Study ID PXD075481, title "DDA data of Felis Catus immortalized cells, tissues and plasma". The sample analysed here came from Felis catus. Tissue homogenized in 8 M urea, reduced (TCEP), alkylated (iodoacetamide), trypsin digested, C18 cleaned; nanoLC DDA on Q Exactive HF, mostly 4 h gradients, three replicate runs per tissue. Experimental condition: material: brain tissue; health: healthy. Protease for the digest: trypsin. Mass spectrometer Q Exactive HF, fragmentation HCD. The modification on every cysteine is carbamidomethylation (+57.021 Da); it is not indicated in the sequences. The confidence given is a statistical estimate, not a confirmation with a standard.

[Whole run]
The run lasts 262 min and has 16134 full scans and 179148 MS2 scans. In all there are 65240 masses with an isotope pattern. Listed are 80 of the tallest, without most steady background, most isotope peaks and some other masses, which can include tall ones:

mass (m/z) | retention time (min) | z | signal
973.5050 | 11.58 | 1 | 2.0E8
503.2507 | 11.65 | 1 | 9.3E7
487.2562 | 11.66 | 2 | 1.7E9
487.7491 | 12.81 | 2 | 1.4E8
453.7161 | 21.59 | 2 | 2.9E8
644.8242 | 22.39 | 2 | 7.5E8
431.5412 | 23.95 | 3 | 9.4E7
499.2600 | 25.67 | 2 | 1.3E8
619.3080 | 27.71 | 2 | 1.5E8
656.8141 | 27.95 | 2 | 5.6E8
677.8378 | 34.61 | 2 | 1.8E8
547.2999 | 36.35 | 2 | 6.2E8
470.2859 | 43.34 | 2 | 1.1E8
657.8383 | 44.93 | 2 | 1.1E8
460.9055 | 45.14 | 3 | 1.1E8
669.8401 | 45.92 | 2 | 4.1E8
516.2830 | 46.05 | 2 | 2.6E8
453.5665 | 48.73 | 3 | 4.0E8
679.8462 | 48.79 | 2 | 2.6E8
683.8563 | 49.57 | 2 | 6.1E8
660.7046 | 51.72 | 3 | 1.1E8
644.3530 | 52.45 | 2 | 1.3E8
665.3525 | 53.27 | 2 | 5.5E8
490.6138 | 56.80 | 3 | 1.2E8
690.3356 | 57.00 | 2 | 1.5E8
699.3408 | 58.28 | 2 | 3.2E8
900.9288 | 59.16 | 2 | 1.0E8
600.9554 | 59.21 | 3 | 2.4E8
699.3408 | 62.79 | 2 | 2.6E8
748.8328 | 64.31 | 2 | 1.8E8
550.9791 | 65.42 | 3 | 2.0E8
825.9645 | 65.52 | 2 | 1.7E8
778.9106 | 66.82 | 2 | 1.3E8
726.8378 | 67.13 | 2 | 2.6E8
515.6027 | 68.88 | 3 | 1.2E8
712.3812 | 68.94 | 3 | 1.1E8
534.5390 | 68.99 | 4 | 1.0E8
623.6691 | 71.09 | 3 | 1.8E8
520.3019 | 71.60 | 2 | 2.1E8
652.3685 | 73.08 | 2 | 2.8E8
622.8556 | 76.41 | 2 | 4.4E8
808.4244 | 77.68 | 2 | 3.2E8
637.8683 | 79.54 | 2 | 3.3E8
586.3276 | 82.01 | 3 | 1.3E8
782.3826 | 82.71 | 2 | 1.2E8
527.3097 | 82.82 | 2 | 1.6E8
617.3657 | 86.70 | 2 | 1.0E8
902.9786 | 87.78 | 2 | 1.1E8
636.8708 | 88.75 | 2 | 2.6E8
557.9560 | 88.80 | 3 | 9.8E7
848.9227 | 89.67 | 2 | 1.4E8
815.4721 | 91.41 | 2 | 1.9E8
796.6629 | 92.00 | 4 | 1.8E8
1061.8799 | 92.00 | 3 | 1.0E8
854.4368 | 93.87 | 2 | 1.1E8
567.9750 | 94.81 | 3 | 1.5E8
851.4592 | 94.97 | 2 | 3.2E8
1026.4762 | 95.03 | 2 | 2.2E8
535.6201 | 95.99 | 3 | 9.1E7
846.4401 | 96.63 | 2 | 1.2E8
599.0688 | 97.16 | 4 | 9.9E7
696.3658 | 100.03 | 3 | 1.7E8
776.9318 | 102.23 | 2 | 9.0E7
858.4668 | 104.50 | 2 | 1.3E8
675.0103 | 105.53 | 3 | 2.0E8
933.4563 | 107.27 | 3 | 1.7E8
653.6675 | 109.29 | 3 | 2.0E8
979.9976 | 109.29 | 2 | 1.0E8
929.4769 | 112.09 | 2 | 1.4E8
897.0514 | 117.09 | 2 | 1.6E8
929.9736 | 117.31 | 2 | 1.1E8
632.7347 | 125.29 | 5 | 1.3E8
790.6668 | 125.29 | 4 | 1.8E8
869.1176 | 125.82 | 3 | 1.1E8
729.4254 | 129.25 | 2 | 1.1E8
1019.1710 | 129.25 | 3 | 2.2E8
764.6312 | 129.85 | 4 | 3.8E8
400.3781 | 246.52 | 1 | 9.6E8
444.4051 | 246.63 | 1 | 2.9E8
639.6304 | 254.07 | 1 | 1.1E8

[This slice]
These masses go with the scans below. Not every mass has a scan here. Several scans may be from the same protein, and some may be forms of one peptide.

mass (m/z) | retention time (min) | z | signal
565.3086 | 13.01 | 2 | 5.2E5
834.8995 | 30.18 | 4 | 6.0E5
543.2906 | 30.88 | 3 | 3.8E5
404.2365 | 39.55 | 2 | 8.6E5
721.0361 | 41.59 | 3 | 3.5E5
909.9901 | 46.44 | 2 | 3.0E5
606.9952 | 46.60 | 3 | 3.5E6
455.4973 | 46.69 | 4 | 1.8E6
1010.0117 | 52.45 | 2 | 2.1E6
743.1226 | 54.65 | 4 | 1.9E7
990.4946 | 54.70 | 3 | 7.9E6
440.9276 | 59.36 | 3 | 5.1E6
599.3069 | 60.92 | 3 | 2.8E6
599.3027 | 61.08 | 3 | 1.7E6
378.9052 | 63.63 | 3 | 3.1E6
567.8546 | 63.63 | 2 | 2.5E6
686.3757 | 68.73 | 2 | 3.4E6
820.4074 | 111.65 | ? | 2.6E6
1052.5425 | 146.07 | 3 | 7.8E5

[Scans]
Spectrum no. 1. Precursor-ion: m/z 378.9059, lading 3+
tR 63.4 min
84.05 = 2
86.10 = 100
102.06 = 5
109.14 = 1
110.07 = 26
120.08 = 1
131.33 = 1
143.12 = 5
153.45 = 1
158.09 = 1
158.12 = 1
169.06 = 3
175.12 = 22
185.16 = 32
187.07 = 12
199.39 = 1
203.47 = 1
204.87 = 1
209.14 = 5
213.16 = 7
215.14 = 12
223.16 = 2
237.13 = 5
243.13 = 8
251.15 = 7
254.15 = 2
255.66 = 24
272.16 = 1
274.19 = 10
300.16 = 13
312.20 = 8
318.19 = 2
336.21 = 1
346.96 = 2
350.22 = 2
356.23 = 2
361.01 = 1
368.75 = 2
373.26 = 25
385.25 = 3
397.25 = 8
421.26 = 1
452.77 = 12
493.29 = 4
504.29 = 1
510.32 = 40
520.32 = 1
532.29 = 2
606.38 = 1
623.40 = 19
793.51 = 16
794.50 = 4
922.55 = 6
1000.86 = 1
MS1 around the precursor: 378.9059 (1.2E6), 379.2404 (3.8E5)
Match: VLEGLLHVVR
Assignment confidence: secure, 99%
Also possible: none found
From: Ig-like domain-containing protein (ICAM5, A0ABI7Z9L0)
Ion assignments: {"immonium L/I": 86.10, "y4": 510.32, "a2": 185.16, "immonium H": 110.07, "y3": 373.26, "y4^2": 255.66, "y1": 175.12, "y5": 623.40, "y7": 793.51, "int LEG": 300.16, "int LE-28": 215.14, "y8-18^2": 452.77, "int EG": 187.07, "y2": 274.19, "y5^2": 312.20, "int LE": 243.13, "y7^2": 397.25, "int LH": 251.15, "b2": 213.16, "y8": 922.55, "int HV-28": 209.14, "immonium E": 102.06, "int HV": 237.13, "y4-17": 493.29, "int EG-18": 169.06, "int LHV": 350.22, "int LH-28": 223.16, "y6^2": 368.75, "immonium E-18": 84.05, "y3-17": 356.23, "y5-17": 606.38, "y1-17": 158.09}

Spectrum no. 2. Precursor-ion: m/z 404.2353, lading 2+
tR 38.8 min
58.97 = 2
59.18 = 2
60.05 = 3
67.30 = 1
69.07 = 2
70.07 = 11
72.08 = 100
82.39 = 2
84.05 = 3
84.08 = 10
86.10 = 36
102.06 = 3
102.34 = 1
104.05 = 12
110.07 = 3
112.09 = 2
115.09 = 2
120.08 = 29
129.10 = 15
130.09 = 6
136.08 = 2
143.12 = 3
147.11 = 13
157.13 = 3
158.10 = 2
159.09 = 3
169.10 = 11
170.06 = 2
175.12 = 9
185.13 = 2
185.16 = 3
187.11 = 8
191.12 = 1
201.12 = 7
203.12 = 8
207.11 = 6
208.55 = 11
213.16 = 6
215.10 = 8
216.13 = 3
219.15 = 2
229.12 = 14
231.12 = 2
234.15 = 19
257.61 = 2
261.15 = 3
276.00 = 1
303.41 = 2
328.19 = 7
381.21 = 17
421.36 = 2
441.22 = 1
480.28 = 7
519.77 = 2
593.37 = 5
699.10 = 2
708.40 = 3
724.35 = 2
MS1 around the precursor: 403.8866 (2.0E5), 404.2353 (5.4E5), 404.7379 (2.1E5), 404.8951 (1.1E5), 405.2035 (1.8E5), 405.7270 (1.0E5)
Match: VDLVAYK
Assignment confidence: probable, 95%
Also possible: none found
From: Protein kinase domain-containing protein (SBK1, A0ABI7Z9I4)
Ion assignments: {"immonium V": 72.08, "immonium L/I": 86.10, "y3": 381.21, "y1-18": 129.10, "int DL": 229.12, "y1": 147.11, "immonium K-17": 84.08, "a2": 187.11, "b2": 215.10, "int DL-28": 201.12, "b3": 328.19, "y4": 480.28, "int LV": 213.16, "y1-17": 130.09, "y5": 593.37, "int LV-28": 185.16, "y6": 708.40, "immonium Y": 136.08}

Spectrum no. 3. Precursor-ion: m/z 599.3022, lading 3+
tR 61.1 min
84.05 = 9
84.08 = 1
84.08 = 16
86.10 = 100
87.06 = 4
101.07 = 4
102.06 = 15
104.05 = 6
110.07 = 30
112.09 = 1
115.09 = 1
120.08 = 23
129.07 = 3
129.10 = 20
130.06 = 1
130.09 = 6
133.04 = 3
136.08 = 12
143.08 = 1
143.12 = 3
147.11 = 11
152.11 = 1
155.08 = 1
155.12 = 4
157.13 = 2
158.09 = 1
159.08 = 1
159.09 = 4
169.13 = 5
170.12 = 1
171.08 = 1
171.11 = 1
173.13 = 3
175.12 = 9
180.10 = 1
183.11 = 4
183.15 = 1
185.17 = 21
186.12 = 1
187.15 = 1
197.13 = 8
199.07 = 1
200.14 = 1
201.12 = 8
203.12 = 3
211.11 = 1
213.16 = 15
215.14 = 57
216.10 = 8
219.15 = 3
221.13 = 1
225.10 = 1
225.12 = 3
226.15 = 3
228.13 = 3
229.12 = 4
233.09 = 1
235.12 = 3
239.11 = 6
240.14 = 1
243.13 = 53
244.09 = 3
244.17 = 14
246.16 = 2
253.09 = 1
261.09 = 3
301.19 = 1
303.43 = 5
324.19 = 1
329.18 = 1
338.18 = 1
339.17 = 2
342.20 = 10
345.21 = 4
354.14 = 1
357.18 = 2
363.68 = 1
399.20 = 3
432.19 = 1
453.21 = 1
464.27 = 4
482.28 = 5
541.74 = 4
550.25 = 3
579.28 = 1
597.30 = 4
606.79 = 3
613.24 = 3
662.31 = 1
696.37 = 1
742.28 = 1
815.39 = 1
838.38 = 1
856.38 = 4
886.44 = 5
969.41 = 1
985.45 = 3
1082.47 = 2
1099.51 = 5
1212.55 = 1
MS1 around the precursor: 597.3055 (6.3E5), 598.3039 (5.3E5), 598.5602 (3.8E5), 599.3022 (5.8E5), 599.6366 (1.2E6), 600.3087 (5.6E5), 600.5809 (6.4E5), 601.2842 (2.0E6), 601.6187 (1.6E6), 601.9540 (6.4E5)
Match: LEVLELNECVDHTPK
Assignment confidence: secure, 99%
Also possible: none found
From: Glutathione-dependent dehydroascorbate reductase (GSTO1, A0ABI7VZB1)
Ion assignments: {"immonium L/I": 86.10, "a2": 215.14, "b2": 243.13, "immonium H": 110.07, "int VL-28": 185.17, "y1-18": 129.10, "immonium K-17": 84.08, "immonium E": 102.06, "int VL": 213.16, "y2": 244.17, "y1": 147.11, "b3": 342.20, "immonium E-18": 84.05, "int EV-28": 201.12, "int NE-28": 216.10, "y1-17": 130.09, "int HT": 239.11, "y4": 482.28, "y4-18": 464.27, "int EV": 229.12, "y5": 597.30, "immonium N": 87.06, "y3": 345.21, "int LN": 228.13, "int NE": 244.09, "y9^2": 550.25, "y10^2": 606.79, "y8": 985.45, "b2-18": 225.12, "y2-18": 226.15, "immonium C(cam)": 133.04, "int ELN-18": 339.17, "int ELN": 357.18, "y9-17": 1082.47, "y6": 696.37, "b3-18": 324.19, "int DH": 253.09, "y11-18^2": 662.31, "y10": 1212.55, "int EV-18": 211.11, "int DH-28": 225.10, "int LN-28": 200.14, "y5-18": 579.28, "y7-18": 838.38}

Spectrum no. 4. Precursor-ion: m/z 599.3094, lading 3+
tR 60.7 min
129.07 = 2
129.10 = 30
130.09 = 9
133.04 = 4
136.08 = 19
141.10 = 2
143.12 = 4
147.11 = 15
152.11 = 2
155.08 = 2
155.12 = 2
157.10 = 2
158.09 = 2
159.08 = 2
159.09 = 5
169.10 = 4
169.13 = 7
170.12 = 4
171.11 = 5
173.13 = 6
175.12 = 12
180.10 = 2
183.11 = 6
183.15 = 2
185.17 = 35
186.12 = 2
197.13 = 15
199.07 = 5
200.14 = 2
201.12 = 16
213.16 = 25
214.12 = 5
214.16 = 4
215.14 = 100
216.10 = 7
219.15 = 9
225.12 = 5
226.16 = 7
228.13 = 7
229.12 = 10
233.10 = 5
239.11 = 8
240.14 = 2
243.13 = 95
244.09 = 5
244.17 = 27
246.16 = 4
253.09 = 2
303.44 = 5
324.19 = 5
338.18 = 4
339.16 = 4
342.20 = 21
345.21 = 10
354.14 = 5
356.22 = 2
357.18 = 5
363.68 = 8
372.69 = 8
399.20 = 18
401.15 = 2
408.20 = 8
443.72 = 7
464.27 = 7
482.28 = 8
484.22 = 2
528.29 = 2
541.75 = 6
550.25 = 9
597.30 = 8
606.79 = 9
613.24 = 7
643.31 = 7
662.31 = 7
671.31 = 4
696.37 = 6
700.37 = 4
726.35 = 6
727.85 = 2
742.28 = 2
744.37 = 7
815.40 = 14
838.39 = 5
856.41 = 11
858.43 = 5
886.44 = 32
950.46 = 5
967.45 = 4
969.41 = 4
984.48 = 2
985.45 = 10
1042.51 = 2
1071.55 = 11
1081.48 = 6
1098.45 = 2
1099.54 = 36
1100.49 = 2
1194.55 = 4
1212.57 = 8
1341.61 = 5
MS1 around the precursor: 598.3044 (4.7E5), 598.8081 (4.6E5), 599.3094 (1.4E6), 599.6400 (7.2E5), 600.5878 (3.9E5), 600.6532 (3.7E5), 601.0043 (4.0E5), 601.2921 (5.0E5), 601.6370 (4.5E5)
The same precursor as scan 3 and at about the same time. Shared peaks include that scan's y3, y4, y5, y6, y8, y9^2, y10 and y10^2.
Match: LEVLELNECVDHTPK
Assignment confidence: secure, 99%
Also possible: none found
From: Glutathione-dependent dehydroascorbate reductase (GSTO1, A0ABI7VZB1)
Ion assignments: {"a2": 215.14, "b2": 243.13, "int VL-28": 185.17, "y1-18": 129.10, "y2": 244.17, "int VL": 213.16, "b3": 342.20, "int EV-28": 201.12, "y1": 147.11, "y3": 345.21, "int EV": 229.12, "y8": 985.45, "y9^2": 550.25, "y1-17": 130.09, "y10^2": 606.79, "y4": 482.28, "y5": 597.30, "int HT": 239.11, "y10": 1212.57, "int LN": 228.13, "y4-18": 464.27, "int NE-28": 216.10, "y11-18^2": 662.31, "y2-18": 226.16, "b12^2": 726.35, "y9-18": 1081.48, "y6": 696.37, "b3-18": 324.19, "int ELN": 357.18, "int NE": 244.09, "y11": 1341.61, "y7-18": 838.39, "b2-18": 225.12, "int DHT": 354.14, "y11^2": 671.31, "y10-18": 1194.55, "immonium C(cam)": 133.04, "int ELN-18": 339.16, "int LN-28": 200.14, "int LEL": 356.22, "y8-18^2": 484.22, "int DH": 253.09, "y12^2": 727.85}

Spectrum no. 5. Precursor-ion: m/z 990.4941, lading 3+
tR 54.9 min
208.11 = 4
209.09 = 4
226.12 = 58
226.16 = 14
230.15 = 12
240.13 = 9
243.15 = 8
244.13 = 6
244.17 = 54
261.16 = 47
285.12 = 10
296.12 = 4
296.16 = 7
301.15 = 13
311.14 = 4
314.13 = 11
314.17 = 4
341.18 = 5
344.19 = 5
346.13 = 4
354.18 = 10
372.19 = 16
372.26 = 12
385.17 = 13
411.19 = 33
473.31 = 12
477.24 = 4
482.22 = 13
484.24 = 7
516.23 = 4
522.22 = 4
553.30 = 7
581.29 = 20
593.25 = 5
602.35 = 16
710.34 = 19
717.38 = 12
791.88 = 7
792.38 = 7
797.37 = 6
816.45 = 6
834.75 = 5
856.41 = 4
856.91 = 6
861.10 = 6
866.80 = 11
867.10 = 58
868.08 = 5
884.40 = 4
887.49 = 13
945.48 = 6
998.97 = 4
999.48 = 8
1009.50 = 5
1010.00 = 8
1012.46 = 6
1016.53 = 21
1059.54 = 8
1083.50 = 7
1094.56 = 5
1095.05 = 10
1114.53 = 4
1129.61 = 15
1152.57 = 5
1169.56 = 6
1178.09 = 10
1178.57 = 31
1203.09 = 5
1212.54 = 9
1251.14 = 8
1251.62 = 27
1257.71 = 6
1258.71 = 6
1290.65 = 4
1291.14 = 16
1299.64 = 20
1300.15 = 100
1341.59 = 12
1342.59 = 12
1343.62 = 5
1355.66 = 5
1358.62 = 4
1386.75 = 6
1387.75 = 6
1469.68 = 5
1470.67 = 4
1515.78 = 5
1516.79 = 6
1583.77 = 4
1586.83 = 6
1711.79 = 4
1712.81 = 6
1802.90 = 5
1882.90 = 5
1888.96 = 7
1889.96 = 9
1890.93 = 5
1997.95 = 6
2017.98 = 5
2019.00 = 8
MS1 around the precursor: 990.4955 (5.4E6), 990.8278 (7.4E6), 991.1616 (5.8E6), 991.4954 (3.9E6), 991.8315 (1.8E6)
Match: ATAQPPTDAVESSQAEEKIEAVDETKPK
Assignment confidence: secure, 99%
Also possible: none found
From: Neuromodulin (GAP43, Q6S9D9)
Ion assignments: {"b3-18": 226.12, "y2": 244.17, "int PPTD": 411.19, "y9": 1016.53, "y24^2": 1299.64, "int PPTDAV": 581.29, "y5": 602.35, "y24-17^2": 1291.14, "b4": 372.19, "y10": 1129.61, "y2-18": 226.16, "y8": 887.49, "int PPTDA": 482.22, "int PTDA": 385.17, "int TAQ": 301.15, "y4": 473.31, "y6": 717.38, "y3": 372.26, "int PTD": 314.13, "b4-18": 354.18, "y20^2 isotope": 1095.05, "y17 isotope": 1889.96, "y18 isotope": 2019.00, "y18^2 isotope": 1010.00, "int PPT": 296.16, "int PTDAV": 484.24, "y17": 1888.96, "y14": 1586.83, "y12 isotope": 1387.75, "y11 isotope": 1258.71, "y11": 1257.71, "y7": 816.45, "y13 isotope": 1516.79, "y12": 1386.75, "b3": 244.13, "a4": 344.19, "y18^2": 1009.50, "y20^2": 1094.56, "y18": 2017.98, "y13": 1515.78, "int DET": 346.13, "int PTD-18": 296.12, "y24-18^2": 1290.65, "int IEA": 314.17}

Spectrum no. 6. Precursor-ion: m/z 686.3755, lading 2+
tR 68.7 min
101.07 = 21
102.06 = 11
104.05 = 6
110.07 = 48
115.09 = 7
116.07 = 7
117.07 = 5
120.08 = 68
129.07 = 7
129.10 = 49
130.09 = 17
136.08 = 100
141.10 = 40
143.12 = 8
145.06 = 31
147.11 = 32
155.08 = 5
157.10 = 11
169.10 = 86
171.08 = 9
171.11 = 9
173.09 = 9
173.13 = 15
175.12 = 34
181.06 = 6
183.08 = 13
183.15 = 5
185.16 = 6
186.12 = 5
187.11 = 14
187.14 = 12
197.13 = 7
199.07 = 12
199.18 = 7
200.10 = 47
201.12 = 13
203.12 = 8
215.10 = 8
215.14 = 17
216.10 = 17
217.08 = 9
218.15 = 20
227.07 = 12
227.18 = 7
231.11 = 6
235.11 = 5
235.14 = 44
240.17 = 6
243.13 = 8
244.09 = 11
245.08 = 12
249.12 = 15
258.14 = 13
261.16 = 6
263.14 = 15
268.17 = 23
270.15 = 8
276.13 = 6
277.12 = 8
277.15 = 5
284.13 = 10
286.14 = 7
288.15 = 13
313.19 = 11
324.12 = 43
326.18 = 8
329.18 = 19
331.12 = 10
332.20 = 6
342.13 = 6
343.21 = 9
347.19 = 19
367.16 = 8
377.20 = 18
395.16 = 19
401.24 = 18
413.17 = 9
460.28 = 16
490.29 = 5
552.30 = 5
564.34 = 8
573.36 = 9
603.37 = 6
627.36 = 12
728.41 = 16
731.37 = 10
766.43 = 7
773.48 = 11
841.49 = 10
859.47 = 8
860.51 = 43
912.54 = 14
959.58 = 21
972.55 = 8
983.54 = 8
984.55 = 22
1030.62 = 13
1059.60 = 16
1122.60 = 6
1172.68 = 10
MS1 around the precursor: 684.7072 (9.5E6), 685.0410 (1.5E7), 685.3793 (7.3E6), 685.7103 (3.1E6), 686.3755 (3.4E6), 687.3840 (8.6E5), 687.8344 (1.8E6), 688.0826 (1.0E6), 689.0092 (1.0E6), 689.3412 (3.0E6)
Match: EDPAVSSLLIEAK
Assignment confidence: secure, 99%
Also possible: none found
From: Glutathione-dependent dehydroascorbate reductase (GSTO1, A0ABI7VZB1)
Ion assignments: {"y1-18": 129.10, "y8": 860.51, "b3-18": 324.12, "y1": 147.11, "int PAV": 268.17, "y9": 959.58, "y2": 218.15, "b4-18": 395.16, "y3-18": 329.18, "y3": 347.19, "int SSLL": 401.24, "y1-17": 130.09, "y4": 460.28, "y2-17": 201.12, "int AVS": 258.14, "y10": 1030.62, "int SSL": 288.15, "b2": 245.08, "b2-18": 227.07, "y7": 773.48, "a1": 102.06, "int DPA": 284.13, "y5": 573.36, "a2": 217.08, "b4": 413.17, "int SSL-18": 270.15, "y11^2": 564.34, "b3": 342.13}

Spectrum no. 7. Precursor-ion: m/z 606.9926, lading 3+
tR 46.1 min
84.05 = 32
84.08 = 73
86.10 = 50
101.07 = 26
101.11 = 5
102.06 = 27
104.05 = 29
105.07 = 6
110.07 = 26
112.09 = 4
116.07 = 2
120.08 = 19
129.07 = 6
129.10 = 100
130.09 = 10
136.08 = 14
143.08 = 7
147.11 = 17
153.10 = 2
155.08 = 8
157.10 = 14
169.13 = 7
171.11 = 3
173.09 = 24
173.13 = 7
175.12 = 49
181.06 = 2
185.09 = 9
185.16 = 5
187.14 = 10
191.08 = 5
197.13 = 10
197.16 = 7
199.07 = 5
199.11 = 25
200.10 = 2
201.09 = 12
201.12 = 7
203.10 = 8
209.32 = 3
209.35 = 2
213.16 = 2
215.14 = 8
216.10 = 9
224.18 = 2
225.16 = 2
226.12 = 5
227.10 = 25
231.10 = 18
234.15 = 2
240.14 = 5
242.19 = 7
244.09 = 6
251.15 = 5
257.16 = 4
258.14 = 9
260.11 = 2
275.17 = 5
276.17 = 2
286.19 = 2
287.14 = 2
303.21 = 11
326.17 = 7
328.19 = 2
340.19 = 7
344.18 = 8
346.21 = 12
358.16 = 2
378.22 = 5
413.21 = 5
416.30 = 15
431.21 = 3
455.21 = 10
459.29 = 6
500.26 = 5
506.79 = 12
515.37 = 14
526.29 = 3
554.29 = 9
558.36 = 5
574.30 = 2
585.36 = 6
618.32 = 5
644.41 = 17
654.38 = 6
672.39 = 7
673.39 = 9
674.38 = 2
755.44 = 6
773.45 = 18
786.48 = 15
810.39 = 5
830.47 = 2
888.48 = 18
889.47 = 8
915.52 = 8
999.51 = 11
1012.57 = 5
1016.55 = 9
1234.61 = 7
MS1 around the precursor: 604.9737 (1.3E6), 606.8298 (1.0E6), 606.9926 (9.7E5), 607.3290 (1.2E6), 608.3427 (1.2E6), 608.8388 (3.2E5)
Match: KLTELSMQDEEVIKR
Assignment confidence: secure, 99%
Also possible: none found
From: Mitochondrial import inner membrane translocase subunit (TIMM10, A0ABI7ZAG0)
Ion assignments: {"immonium K-17": 84.08, "immonium L/I": 86.10, "y1": 175.12, "immonium E-18": 84.05, "immonium M": 104.05, "immonium E": 102.06, "immonium Q": 101.07, "y6": 773.45, "y7": 888.48, "y5": 644.41, "y3": 416.30, "y4": 515.37, "y2": 303.21, "y8-17": 999.51, "y8": 1016.55, "int LTE": 344.18, "b6": 672.39, "y10": 1234.61, "b2": 242.19, "int LTE-18": 326.17, "y6-18": 755.44, "b6-18": 654.38, "b5": 585.36, "y6-18^2": 378.22, "a1": 101.11, "y8-17^2": 500.26, "immonium R-17": 112.09, "int TELS": 431.21, "b2-18": 224.18, "y2-17": 286.19, "b6-17^2": 328.19, "b2-17": 225.16, "int EEV": 358.16, "y9^2": 574.30}
Likely co-fragmented peptide: AEPELDVIAQK (2+), giving y1 147.11, b2 201.09, y2 275.17, y3 346.21, y4 459.29, y5 558.36, y6 673.39, y7 786.48, y8 915.52, y9 1012.57

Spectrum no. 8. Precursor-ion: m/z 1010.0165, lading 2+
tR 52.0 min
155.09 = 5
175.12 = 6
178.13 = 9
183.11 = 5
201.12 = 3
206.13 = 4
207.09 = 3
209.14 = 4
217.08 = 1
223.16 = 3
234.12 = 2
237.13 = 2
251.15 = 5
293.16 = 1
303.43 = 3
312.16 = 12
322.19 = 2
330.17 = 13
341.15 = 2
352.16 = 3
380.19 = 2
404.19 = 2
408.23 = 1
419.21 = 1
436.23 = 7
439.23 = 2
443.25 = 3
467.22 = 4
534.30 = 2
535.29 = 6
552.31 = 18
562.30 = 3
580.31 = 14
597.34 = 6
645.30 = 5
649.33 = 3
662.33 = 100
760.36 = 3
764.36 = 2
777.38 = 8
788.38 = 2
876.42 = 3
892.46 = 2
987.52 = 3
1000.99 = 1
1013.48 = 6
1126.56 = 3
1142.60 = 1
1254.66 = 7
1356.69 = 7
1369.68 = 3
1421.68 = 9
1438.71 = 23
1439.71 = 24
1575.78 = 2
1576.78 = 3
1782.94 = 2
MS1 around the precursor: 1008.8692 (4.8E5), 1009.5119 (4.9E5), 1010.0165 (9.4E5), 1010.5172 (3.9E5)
Match: no peptide assigned

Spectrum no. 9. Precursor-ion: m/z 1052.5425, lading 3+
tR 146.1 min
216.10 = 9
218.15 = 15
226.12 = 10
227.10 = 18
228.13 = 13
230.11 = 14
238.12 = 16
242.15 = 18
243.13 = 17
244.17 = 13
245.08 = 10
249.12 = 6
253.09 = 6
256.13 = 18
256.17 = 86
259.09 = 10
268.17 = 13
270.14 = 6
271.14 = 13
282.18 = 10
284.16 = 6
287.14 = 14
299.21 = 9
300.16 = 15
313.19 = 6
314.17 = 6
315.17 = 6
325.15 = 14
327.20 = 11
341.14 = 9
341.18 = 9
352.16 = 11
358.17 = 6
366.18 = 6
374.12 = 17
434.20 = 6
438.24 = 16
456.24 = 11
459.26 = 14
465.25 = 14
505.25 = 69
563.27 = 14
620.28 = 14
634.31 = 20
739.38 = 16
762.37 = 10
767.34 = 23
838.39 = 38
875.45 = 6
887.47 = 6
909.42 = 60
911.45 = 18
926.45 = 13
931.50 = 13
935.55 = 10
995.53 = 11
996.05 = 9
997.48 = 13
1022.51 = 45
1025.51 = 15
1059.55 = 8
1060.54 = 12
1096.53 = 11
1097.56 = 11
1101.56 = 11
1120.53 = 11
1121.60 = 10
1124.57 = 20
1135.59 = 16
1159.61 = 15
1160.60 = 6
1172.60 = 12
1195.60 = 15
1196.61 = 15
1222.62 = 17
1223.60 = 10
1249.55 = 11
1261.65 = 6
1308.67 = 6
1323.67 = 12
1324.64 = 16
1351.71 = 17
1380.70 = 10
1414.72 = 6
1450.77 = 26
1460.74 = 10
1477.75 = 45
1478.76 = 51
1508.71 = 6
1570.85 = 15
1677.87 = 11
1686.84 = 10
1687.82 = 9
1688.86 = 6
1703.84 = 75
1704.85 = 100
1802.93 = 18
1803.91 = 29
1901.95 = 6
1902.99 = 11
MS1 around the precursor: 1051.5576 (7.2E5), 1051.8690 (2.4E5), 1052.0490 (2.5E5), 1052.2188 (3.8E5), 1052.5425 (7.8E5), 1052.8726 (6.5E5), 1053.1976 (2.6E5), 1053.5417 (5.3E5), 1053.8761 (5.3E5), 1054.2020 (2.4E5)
Match: PMNIQLVTSQIDTQRRPAQSVNRGGMTR via the M+1 peak
Assignment confidence: outside chance, 25%
Also possible: SLGNVIDPDVVINGGQDQSKEPPYGADVLR via the M+3 peak - outside chance, 20%
Another sequence also explains some of the peaks.
Ion assignments for the leading candidate: {"b20-17^2": 1124.57, "b12-17": 1323.67, "b23-18^2": 1308.67}

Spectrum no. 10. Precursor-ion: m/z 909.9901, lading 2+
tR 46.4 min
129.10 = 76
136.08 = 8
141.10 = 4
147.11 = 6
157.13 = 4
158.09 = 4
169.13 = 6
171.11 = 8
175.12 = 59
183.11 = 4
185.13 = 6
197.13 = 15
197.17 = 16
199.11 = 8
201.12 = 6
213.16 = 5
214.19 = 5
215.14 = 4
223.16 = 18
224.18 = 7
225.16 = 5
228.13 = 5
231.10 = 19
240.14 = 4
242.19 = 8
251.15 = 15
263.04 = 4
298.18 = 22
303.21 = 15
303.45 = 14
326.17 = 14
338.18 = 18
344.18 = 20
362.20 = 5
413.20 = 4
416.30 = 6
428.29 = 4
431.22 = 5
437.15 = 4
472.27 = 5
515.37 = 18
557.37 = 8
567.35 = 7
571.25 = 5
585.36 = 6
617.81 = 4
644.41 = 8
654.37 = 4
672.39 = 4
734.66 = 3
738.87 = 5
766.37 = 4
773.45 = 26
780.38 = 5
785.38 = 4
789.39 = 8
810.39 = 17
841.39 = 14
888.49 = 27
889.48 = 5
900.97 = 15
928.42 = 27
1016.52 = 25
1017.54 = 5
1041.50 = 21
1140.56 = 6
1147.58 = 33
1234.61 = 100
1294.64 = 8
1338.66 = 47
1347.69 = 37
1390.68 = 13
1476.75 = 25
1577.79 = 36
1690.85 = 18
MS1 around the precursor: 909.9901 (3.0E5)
The same neutral mass as scan 7, in a different charge state and at about the same time. The peaks in common include that scan's y1, y2, y3, y4, y5, y6, y7 and y10.
Match: KLTELSMQDEEVIKR
Assignment confidence: secure, 99%
Also possible: none found
From: Mitochondrial import inner membrane translocase subunit (TIMM10, A0ABI7ZAG0)
Ion assignments: {"y10": 1234.61, "y1": 175.12, "y11": 1347.69, "y13": 1577.79, "y9": 1147.58, "y7": 888.49, "y6": 773.45, "y12": 1476.75, "y8": 1016.52, "int LTE": 344.18, "int TE": 231.10, "y4": 515.37, "y14": 1690.85, "int LT-18": 197.13, "parent-18^2": 900.97, "y2": 303.21, "int LTE-18": 326.17, "y5": 644.41, "b2": 242.19, "y13^2": 789.39, "b5-18": 567.35, "b2-18": 224.18, "y3": 416.30, "int LS": 201.12, "b5": 585.36, "b2-17": 225.16, "int VI": 213.16, "b4": 472.27, "a2": 214.19, "y13-18^2": 780.38, "y12^2": 738.87, "b6": 672.39, "int LS-18": 183.11, "int LT": 215.14, "y10^2": 617.81, "b6-18": 654.37, "y1-17": 158.09}

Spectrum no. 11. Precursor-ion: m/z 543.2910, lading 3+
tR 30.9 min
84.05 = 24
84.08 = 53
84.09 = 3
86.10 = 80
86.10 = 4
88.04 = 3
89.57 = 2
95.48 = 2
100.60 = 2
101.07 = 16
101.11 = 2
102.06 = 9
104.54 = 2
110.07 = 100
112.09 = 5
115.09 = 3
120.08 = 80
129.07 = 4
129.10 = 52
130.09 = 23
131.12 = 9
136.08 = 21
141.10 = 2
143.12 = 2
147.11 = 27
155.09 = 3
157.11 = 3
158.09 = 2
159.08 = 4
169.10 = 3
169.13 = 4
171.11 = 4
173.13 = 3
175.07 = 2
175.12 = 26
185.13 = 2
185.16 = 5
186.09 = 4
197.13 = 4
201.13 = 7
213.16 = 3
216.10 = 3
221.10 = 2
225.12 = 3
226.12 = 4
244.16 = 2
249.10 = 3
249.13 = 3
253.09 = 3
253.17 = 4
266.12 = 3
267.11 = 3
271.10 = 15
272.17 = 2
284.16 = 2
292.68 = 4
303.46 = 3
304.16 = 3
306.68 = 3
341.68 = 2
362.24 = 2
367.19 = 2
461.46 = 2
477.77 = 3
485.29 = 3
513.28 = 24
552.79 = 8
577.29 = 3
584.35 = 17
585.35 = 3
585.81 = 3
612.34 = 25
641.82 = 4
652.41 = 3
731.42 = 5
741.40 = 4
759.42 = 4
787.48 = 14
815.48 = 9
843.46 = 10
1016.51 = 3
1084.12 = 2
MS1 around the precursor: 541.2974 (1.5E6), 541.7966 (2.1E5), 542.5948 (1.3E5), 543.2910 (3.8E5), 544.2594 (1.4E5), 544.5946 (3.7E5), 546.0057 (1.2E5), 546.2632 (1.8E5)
Match: LRENVFQEHQSLK
Assignment confidence: secure, 99%
Also possible: none found
From: SH3 domain-containing protein (CTTN, A0ABI8AHT1)
Ion assignments: {"immonium H": 110.07, "immonium F": 120.08, "immonium L/I": 86.10, "immonium K-17": 84.08, "y1-18": 129.10, "y1": 147.11, "b5": 612.34, "b4": 513.28, "immonium E-18": 84.05, "y1-17": 130.09, "a5": 584.35, "immonium Q": 101.07, "immonium E": 102.06, "int SL": 201.13, "immonium R-17": 112.09, "a6": 731.42, "b2-17": 253.17, "b6": 759.42, "y6": 741.40, "int EH-18": 249.10, "b5^2": 306.68, "a4": 485.29, "int EH": 267.11, "b8": 1016.51, "int SL-28": 173.13, "int QS": 216.10, "b9^2": 577.29, "immonium K": 101.11}

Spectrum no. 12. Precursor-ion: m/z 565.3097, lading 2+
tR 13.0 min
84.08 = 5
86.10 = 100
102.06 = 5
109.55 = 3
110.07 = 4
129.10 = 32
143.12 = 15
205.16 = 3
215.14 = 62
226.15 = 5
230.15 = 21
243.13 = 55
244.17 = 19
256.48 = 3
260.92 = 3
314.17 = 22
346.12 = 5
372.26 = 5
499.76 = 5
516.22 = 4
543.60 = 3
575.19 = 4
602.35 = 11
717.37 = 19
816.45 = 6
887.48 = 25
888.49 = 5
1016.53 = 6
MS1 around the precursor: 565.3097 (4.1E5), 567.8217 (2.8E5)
Against scan 5, the neutral mass is about 1839.86 Da lighter. The peaks in common include scan 5's y2, y3, y5, y6, y7, y8 and y9.
Match: IEAVDETKPK
Assignment confidence: secure, 99%
Also possible: none found
From: Neuromodulin (GAP43, Q6S9D9)
Ion assignments: {"immonium L/I": 86.10, "a2": 215.14, "b2": 243.13, "y1-18": 129.10, "y8": 887.48, "b3": 314.17, "int TK": 230.15, "y2": 244.17, "y6": 717.37, "y5": 602.35, "y7": 816.45, "y9": 1016.53, "int DET": 346.12, "immonium E": 102.06, "y2-18": 226.15, "y9-18^2": 499.76, "immonium K-17": 84.08, "y3": 372.26}

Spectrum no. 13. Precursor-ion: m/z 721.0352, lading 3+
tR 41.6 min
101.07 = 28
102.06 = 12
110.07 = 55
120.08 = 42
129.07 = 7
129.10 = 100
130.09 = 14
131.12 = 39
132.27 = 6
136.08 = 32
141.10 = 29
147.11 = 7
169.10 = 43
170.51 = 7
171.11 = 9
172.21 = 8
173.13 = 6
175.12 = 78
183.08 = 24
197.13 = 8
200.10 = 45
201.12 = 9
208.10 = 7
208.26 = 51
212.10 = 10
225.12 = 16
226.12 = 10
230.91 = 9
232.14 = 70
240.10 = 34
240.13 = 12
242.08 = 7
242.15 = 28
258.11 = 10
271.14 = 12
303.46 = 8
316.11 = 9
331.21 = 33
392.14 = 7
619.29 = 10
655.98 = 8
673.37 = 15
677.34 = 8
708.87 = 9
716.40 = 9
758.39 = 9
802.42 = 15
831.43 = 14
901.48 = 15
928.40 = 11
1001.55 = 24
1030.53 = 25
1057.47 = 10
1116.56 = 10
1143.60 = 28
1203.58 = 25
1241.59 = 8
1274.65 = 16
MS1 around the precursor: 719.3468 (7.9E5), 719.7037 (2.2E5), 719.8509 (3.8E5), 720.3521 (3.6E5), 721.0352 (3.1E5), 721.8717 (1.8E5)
Match: LQQEFEDKLEVEQQNKR
Assignment confidence: secure, 99%
Also possible: none found
From: Myosin XVIIIA (MYO18A, A0ABI8AL44)
Ion assignments: {"y1": 175.12, "immonium F": 120.08, "b2": 242.15, "immonium Q": 101.07, "y9": 1143.60, "y8": 1030.53, "b2-17": 225.12, "y6": 802.42, "y7": 901.48, "y5": 673.37, "immonium E": 102.06, "y12^2": 758.39, "int FED": 392.14}

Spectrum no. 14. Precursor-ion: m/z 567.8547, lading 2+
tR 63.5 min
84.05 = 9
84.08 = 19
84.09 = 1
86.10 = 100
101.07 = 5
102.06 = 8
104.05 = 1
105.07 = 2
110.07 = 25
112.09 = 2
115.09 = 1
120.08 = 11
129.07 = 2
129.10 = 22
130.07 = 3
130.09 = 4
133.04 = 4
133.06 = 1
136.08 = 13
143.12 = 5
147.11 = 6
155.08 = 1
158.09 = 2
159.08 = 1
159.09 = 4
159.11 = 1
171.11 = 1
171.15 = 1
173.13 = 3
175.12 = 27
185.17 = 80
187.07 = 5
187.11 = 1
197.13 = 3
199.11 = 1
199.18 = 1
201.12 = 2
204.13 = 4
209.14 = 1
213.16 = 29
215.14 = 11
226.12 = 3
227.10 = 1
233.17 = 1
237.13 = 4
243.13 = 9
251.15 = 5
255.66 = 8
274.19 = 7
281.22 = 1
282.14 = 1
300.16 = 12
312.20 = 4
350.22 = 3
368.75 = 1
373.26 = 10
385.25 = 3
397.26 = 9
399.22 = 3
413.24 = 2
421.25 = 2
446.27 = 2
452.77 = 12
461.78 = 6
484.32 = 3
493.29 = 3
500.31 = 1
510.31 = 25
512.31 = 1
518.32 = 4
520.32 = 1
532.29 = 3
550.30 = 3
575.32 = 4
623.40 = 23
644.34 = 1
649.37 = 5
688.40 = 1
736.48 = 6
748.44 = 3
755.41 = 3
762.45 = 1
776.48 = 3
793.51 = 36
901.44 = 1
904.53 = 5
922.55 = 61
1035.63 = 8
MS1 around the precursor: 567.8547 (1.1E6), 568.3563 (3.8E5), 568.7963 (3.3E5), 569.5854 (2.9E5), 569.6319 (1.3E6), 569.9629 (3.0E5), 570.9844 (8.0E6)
Same neutral mass as scan 1, at another charge and at about the same time. Shared peaks include that scan's y3, y4, y5, y5^2, y6^2, y7, y7^2 and y8.
Match: VLEGLLHVVR
Assignment confidence: secure, 99%
Also possible: none found
From: Ig-like domain-containing protein (ICAM5, A0ABI7Z9L0)
Ion assignments: {"immonium L/I": 86.10, "a2": 185.17, "y8": 922.55, "y7": 793.51, "b2": 213.16, "y1": 175.12, "y4": 510.31, "immonium H": 110.07, "y5": 623.40, "y8-18^2": 452.77, "int LEG": 300.16, "int LE-28": 215.14, "y3": 373.26, "int LE": 243.13, "immonium E-18": 84.05, "y7^2": 397.26, "y9": 1035.63, "immonium E": 102.06, "y2": 274.19, "y6": 736.48, "y8^2": 461.78, "int LH": 251.15, "int EG": 187.07, "int GL-28": 143.12, "y5^2": 312.20, "int HV": 237.13, "y9^2": 518.32, "y4-17": 493.29, "b4": 399.22, "a5": 484.32, "int LHV": 350.22, "y7-17": 776.48, "int LEGL": 413.24, "immonium R-17": 112.09, "int GLLH": 421.25, "y1-17": 158.09, "int HV-28": 209.14, "int GL": 171.11, "b5": 512.31, "int EG-28": 159.08, "y6^2": 368.75, "int LEG-18": 282.14, "b7": 762.45}

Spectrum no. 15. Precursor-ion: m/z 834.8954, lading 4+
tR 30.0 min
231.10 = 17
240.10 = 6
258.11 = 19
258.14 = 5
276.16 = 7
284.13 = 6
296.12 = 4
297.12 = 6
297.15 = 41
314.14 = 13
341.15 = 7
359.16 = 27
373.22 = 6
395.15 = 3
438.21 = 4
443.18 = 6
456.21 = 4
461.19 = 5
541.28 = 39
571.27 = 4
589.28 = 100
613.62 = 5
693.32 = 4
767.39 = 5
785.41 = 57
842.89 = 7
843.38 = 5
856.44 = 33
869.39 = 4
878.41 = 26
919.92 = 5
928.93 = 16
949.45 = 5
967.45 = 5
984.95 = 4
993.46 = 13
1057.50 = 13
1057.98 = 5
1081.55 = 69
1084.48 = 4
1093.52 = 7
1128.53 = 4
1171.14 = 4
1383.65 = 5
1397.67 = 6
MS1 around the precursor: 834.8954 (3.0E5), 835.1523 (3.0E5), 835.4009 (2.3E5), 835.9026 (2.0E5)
Match: AGETPSEEKKGEGTPDAATEQAAPQAPVPSEEK
Assignment confidence: probable, 90%
Also possible: none found
From: Neuromodulin (GAP43, Q6S9D9)
Ion assignments: {"y5": 589.28, "y10": 1081.55, "y7": 785.41, "int APQ": 297.15, "y10^2": 541.28, "y8": 856.44, "b4": 359.16, "b18^2": 878.41, "b3": 258.11, "int ET": 231.10, "b19^2": 928.93, "int PSE": 314.14, "b20^2": 993.46, "y2": 276.16, "b17^2": 842.89, "b4-18": 341.15, "int PSEE": 443.18, "b3-18": 240.10, "y27^2": 1397.67, "int PDA": 284.13, "y2-18": 258.14, "b19-18^2": 919.92, "b14-18": 1383.65, "y7-18": 767.39, "b20-17^2": 984.95, "y5-18": 571.27, "b22-17^2": 1084.48, "b23^2": 1128.53, "b18-18^2": 869.39, "b5-18": 438.21, "int PSE-18": 296.12, "b5": 456.21}

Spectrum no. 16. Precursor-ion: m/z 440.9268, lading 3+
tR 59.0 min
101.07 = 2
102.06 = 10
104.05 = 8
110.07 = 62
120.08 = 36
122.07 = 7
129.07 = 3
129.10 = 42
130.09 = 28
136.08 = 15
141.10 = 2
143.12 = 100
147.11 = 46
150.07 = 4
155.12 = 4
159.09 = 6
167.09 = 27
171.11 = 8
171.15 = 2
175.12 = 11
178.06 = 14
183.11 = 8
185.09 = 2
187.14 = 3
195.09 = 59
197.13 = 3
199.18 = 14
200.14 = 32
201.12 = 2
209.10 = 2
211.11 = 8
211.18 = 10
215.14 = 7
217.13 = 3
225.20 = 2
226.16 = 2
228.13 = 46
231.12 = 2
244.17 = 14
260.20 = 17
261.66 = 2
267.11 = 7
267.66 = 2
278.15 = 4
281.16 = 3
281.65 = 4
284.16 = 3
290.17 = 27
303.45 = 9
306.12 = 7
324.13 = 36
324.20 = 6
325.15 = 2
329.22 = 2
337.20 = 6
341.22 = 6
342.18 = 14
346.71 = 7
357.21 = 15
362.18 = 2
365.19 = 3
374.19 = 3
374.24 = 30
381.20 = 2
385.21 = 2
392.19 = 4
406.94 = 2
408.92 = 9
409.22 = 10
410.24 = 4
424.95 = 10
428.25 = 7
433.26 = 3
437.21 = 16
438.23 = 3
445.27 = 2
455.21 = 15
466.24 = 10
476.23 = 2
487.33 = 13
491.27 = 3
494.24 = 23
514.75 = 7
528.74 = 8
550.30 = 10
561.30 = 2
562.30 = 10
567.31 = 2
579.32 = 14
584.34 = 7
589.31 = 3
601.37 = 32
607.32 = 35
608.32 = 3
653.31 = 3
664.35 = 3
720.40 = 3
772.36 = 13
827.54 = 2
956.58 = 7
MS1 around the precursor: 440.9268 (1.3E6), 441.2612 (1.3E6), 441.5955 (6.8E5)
Match: GIGHEIININLK
Assignment confidence: secure, 99%
Also possible: none found
From: Glutathione-dependent dehydroascorbate reductase (GSTO1, A0ABI7VZB1)
Ion assignments: {"a2": 143.12, "immonium H": 110.07, "int GH": 195.09, "b3": 228.13, "y1": 147.11, "y1-18": 129.10, "int GHE": 324.13, "b6": 607.32, "a3": 200.14, "y5": 601.37, "y3": 374.24, "y1-17": 130.09, "int GH-28": 167.09, "b5": 494.24, "y2": 260.20, "int IGHE": 437.21, "y3-17": 357.21, "int NIN": 342.18, "b11-17^2": 579.32, "y4^2": 244.17, "y4": 487.33, "immonium E": 102.06, "a5": 466.24, "b2": 171.11, "y5-17": 584.34, "int GHE-18": 306.12, "y8": 956.58, "int HE": 267.11, "int IIN": 341.22, "a4": 337.20, "b6-18": 589.31, "b7": 720.40, "b4": 365.19, "b5-18": 476.23, "y7": 827.54}

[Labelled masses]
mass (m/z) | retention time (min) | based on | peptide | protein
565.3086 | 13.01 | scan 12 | IEAVDETKPK | GAP43
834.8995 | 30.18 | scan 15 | AGETPSEEKKGEGTPDAATEQAAPQAPVPSEEK | GAP43
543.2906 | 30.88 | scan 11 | LRENVFQEHQSLK | CTTN
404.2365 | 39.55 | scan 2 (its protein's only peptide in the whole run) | VDLVAYK | SBK1 (rests on one peptide)
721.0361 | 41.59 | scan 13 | LQQEFEDKLEVEQQNKR | MYO18A
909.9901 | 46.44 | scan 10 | KLTELSMQDEEVIKR | TIMM10
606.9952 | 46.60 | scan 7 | KLTELSMQDEEVIKR | TIMM10
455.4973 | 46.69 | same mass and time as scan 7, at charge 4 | KLTELSMQDEEVIKR | TIMM10
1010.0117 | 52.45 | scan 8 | unknown | -
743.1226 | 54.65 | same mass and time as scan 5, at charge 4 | ATAQPPTDAVESSQAEEKIEAVDETKPK | GAP43
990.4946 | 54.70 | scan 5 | ATAQPPTDAVESSQAEEKIEAVDETKPK | GAP43
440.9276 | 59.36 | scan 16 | GIGHEIININLK | GSTO1
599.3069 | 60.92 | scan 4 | LEVLELNECVDHTPK | GSTO1
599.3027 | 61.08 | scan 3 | LEVLELNECVDHTPK | GSTO1
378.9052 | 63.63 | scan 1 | VLEGLLHVVR | ICAM5
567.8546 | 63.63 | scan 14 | VLEGLLHVVR | ICAM5
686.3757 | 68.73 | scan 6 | EDPAVSSLLIEAK | GSTO1
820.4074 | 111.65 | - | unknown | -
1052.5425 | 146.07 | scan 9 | PMNIQLVTSQIDTQRRPAQSVNRGGMTR via the M+1 peak (only a guess) | -

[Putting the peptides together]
- Scans 3, 4, 6 and 16: 3 peptides of Glutathione-dependent dehydroascorbate reductase (GSTO1, A0ABI7VZB1). These scans cover residues 121-132, 259-273 and 283-295 of its 316 residues.
- Scans 5, 12 and 15: 3 peptides of Neuromodulin (GAP43, Q6S9D9). These scans cover residues 105-137 and 195-222 of its 242 residues.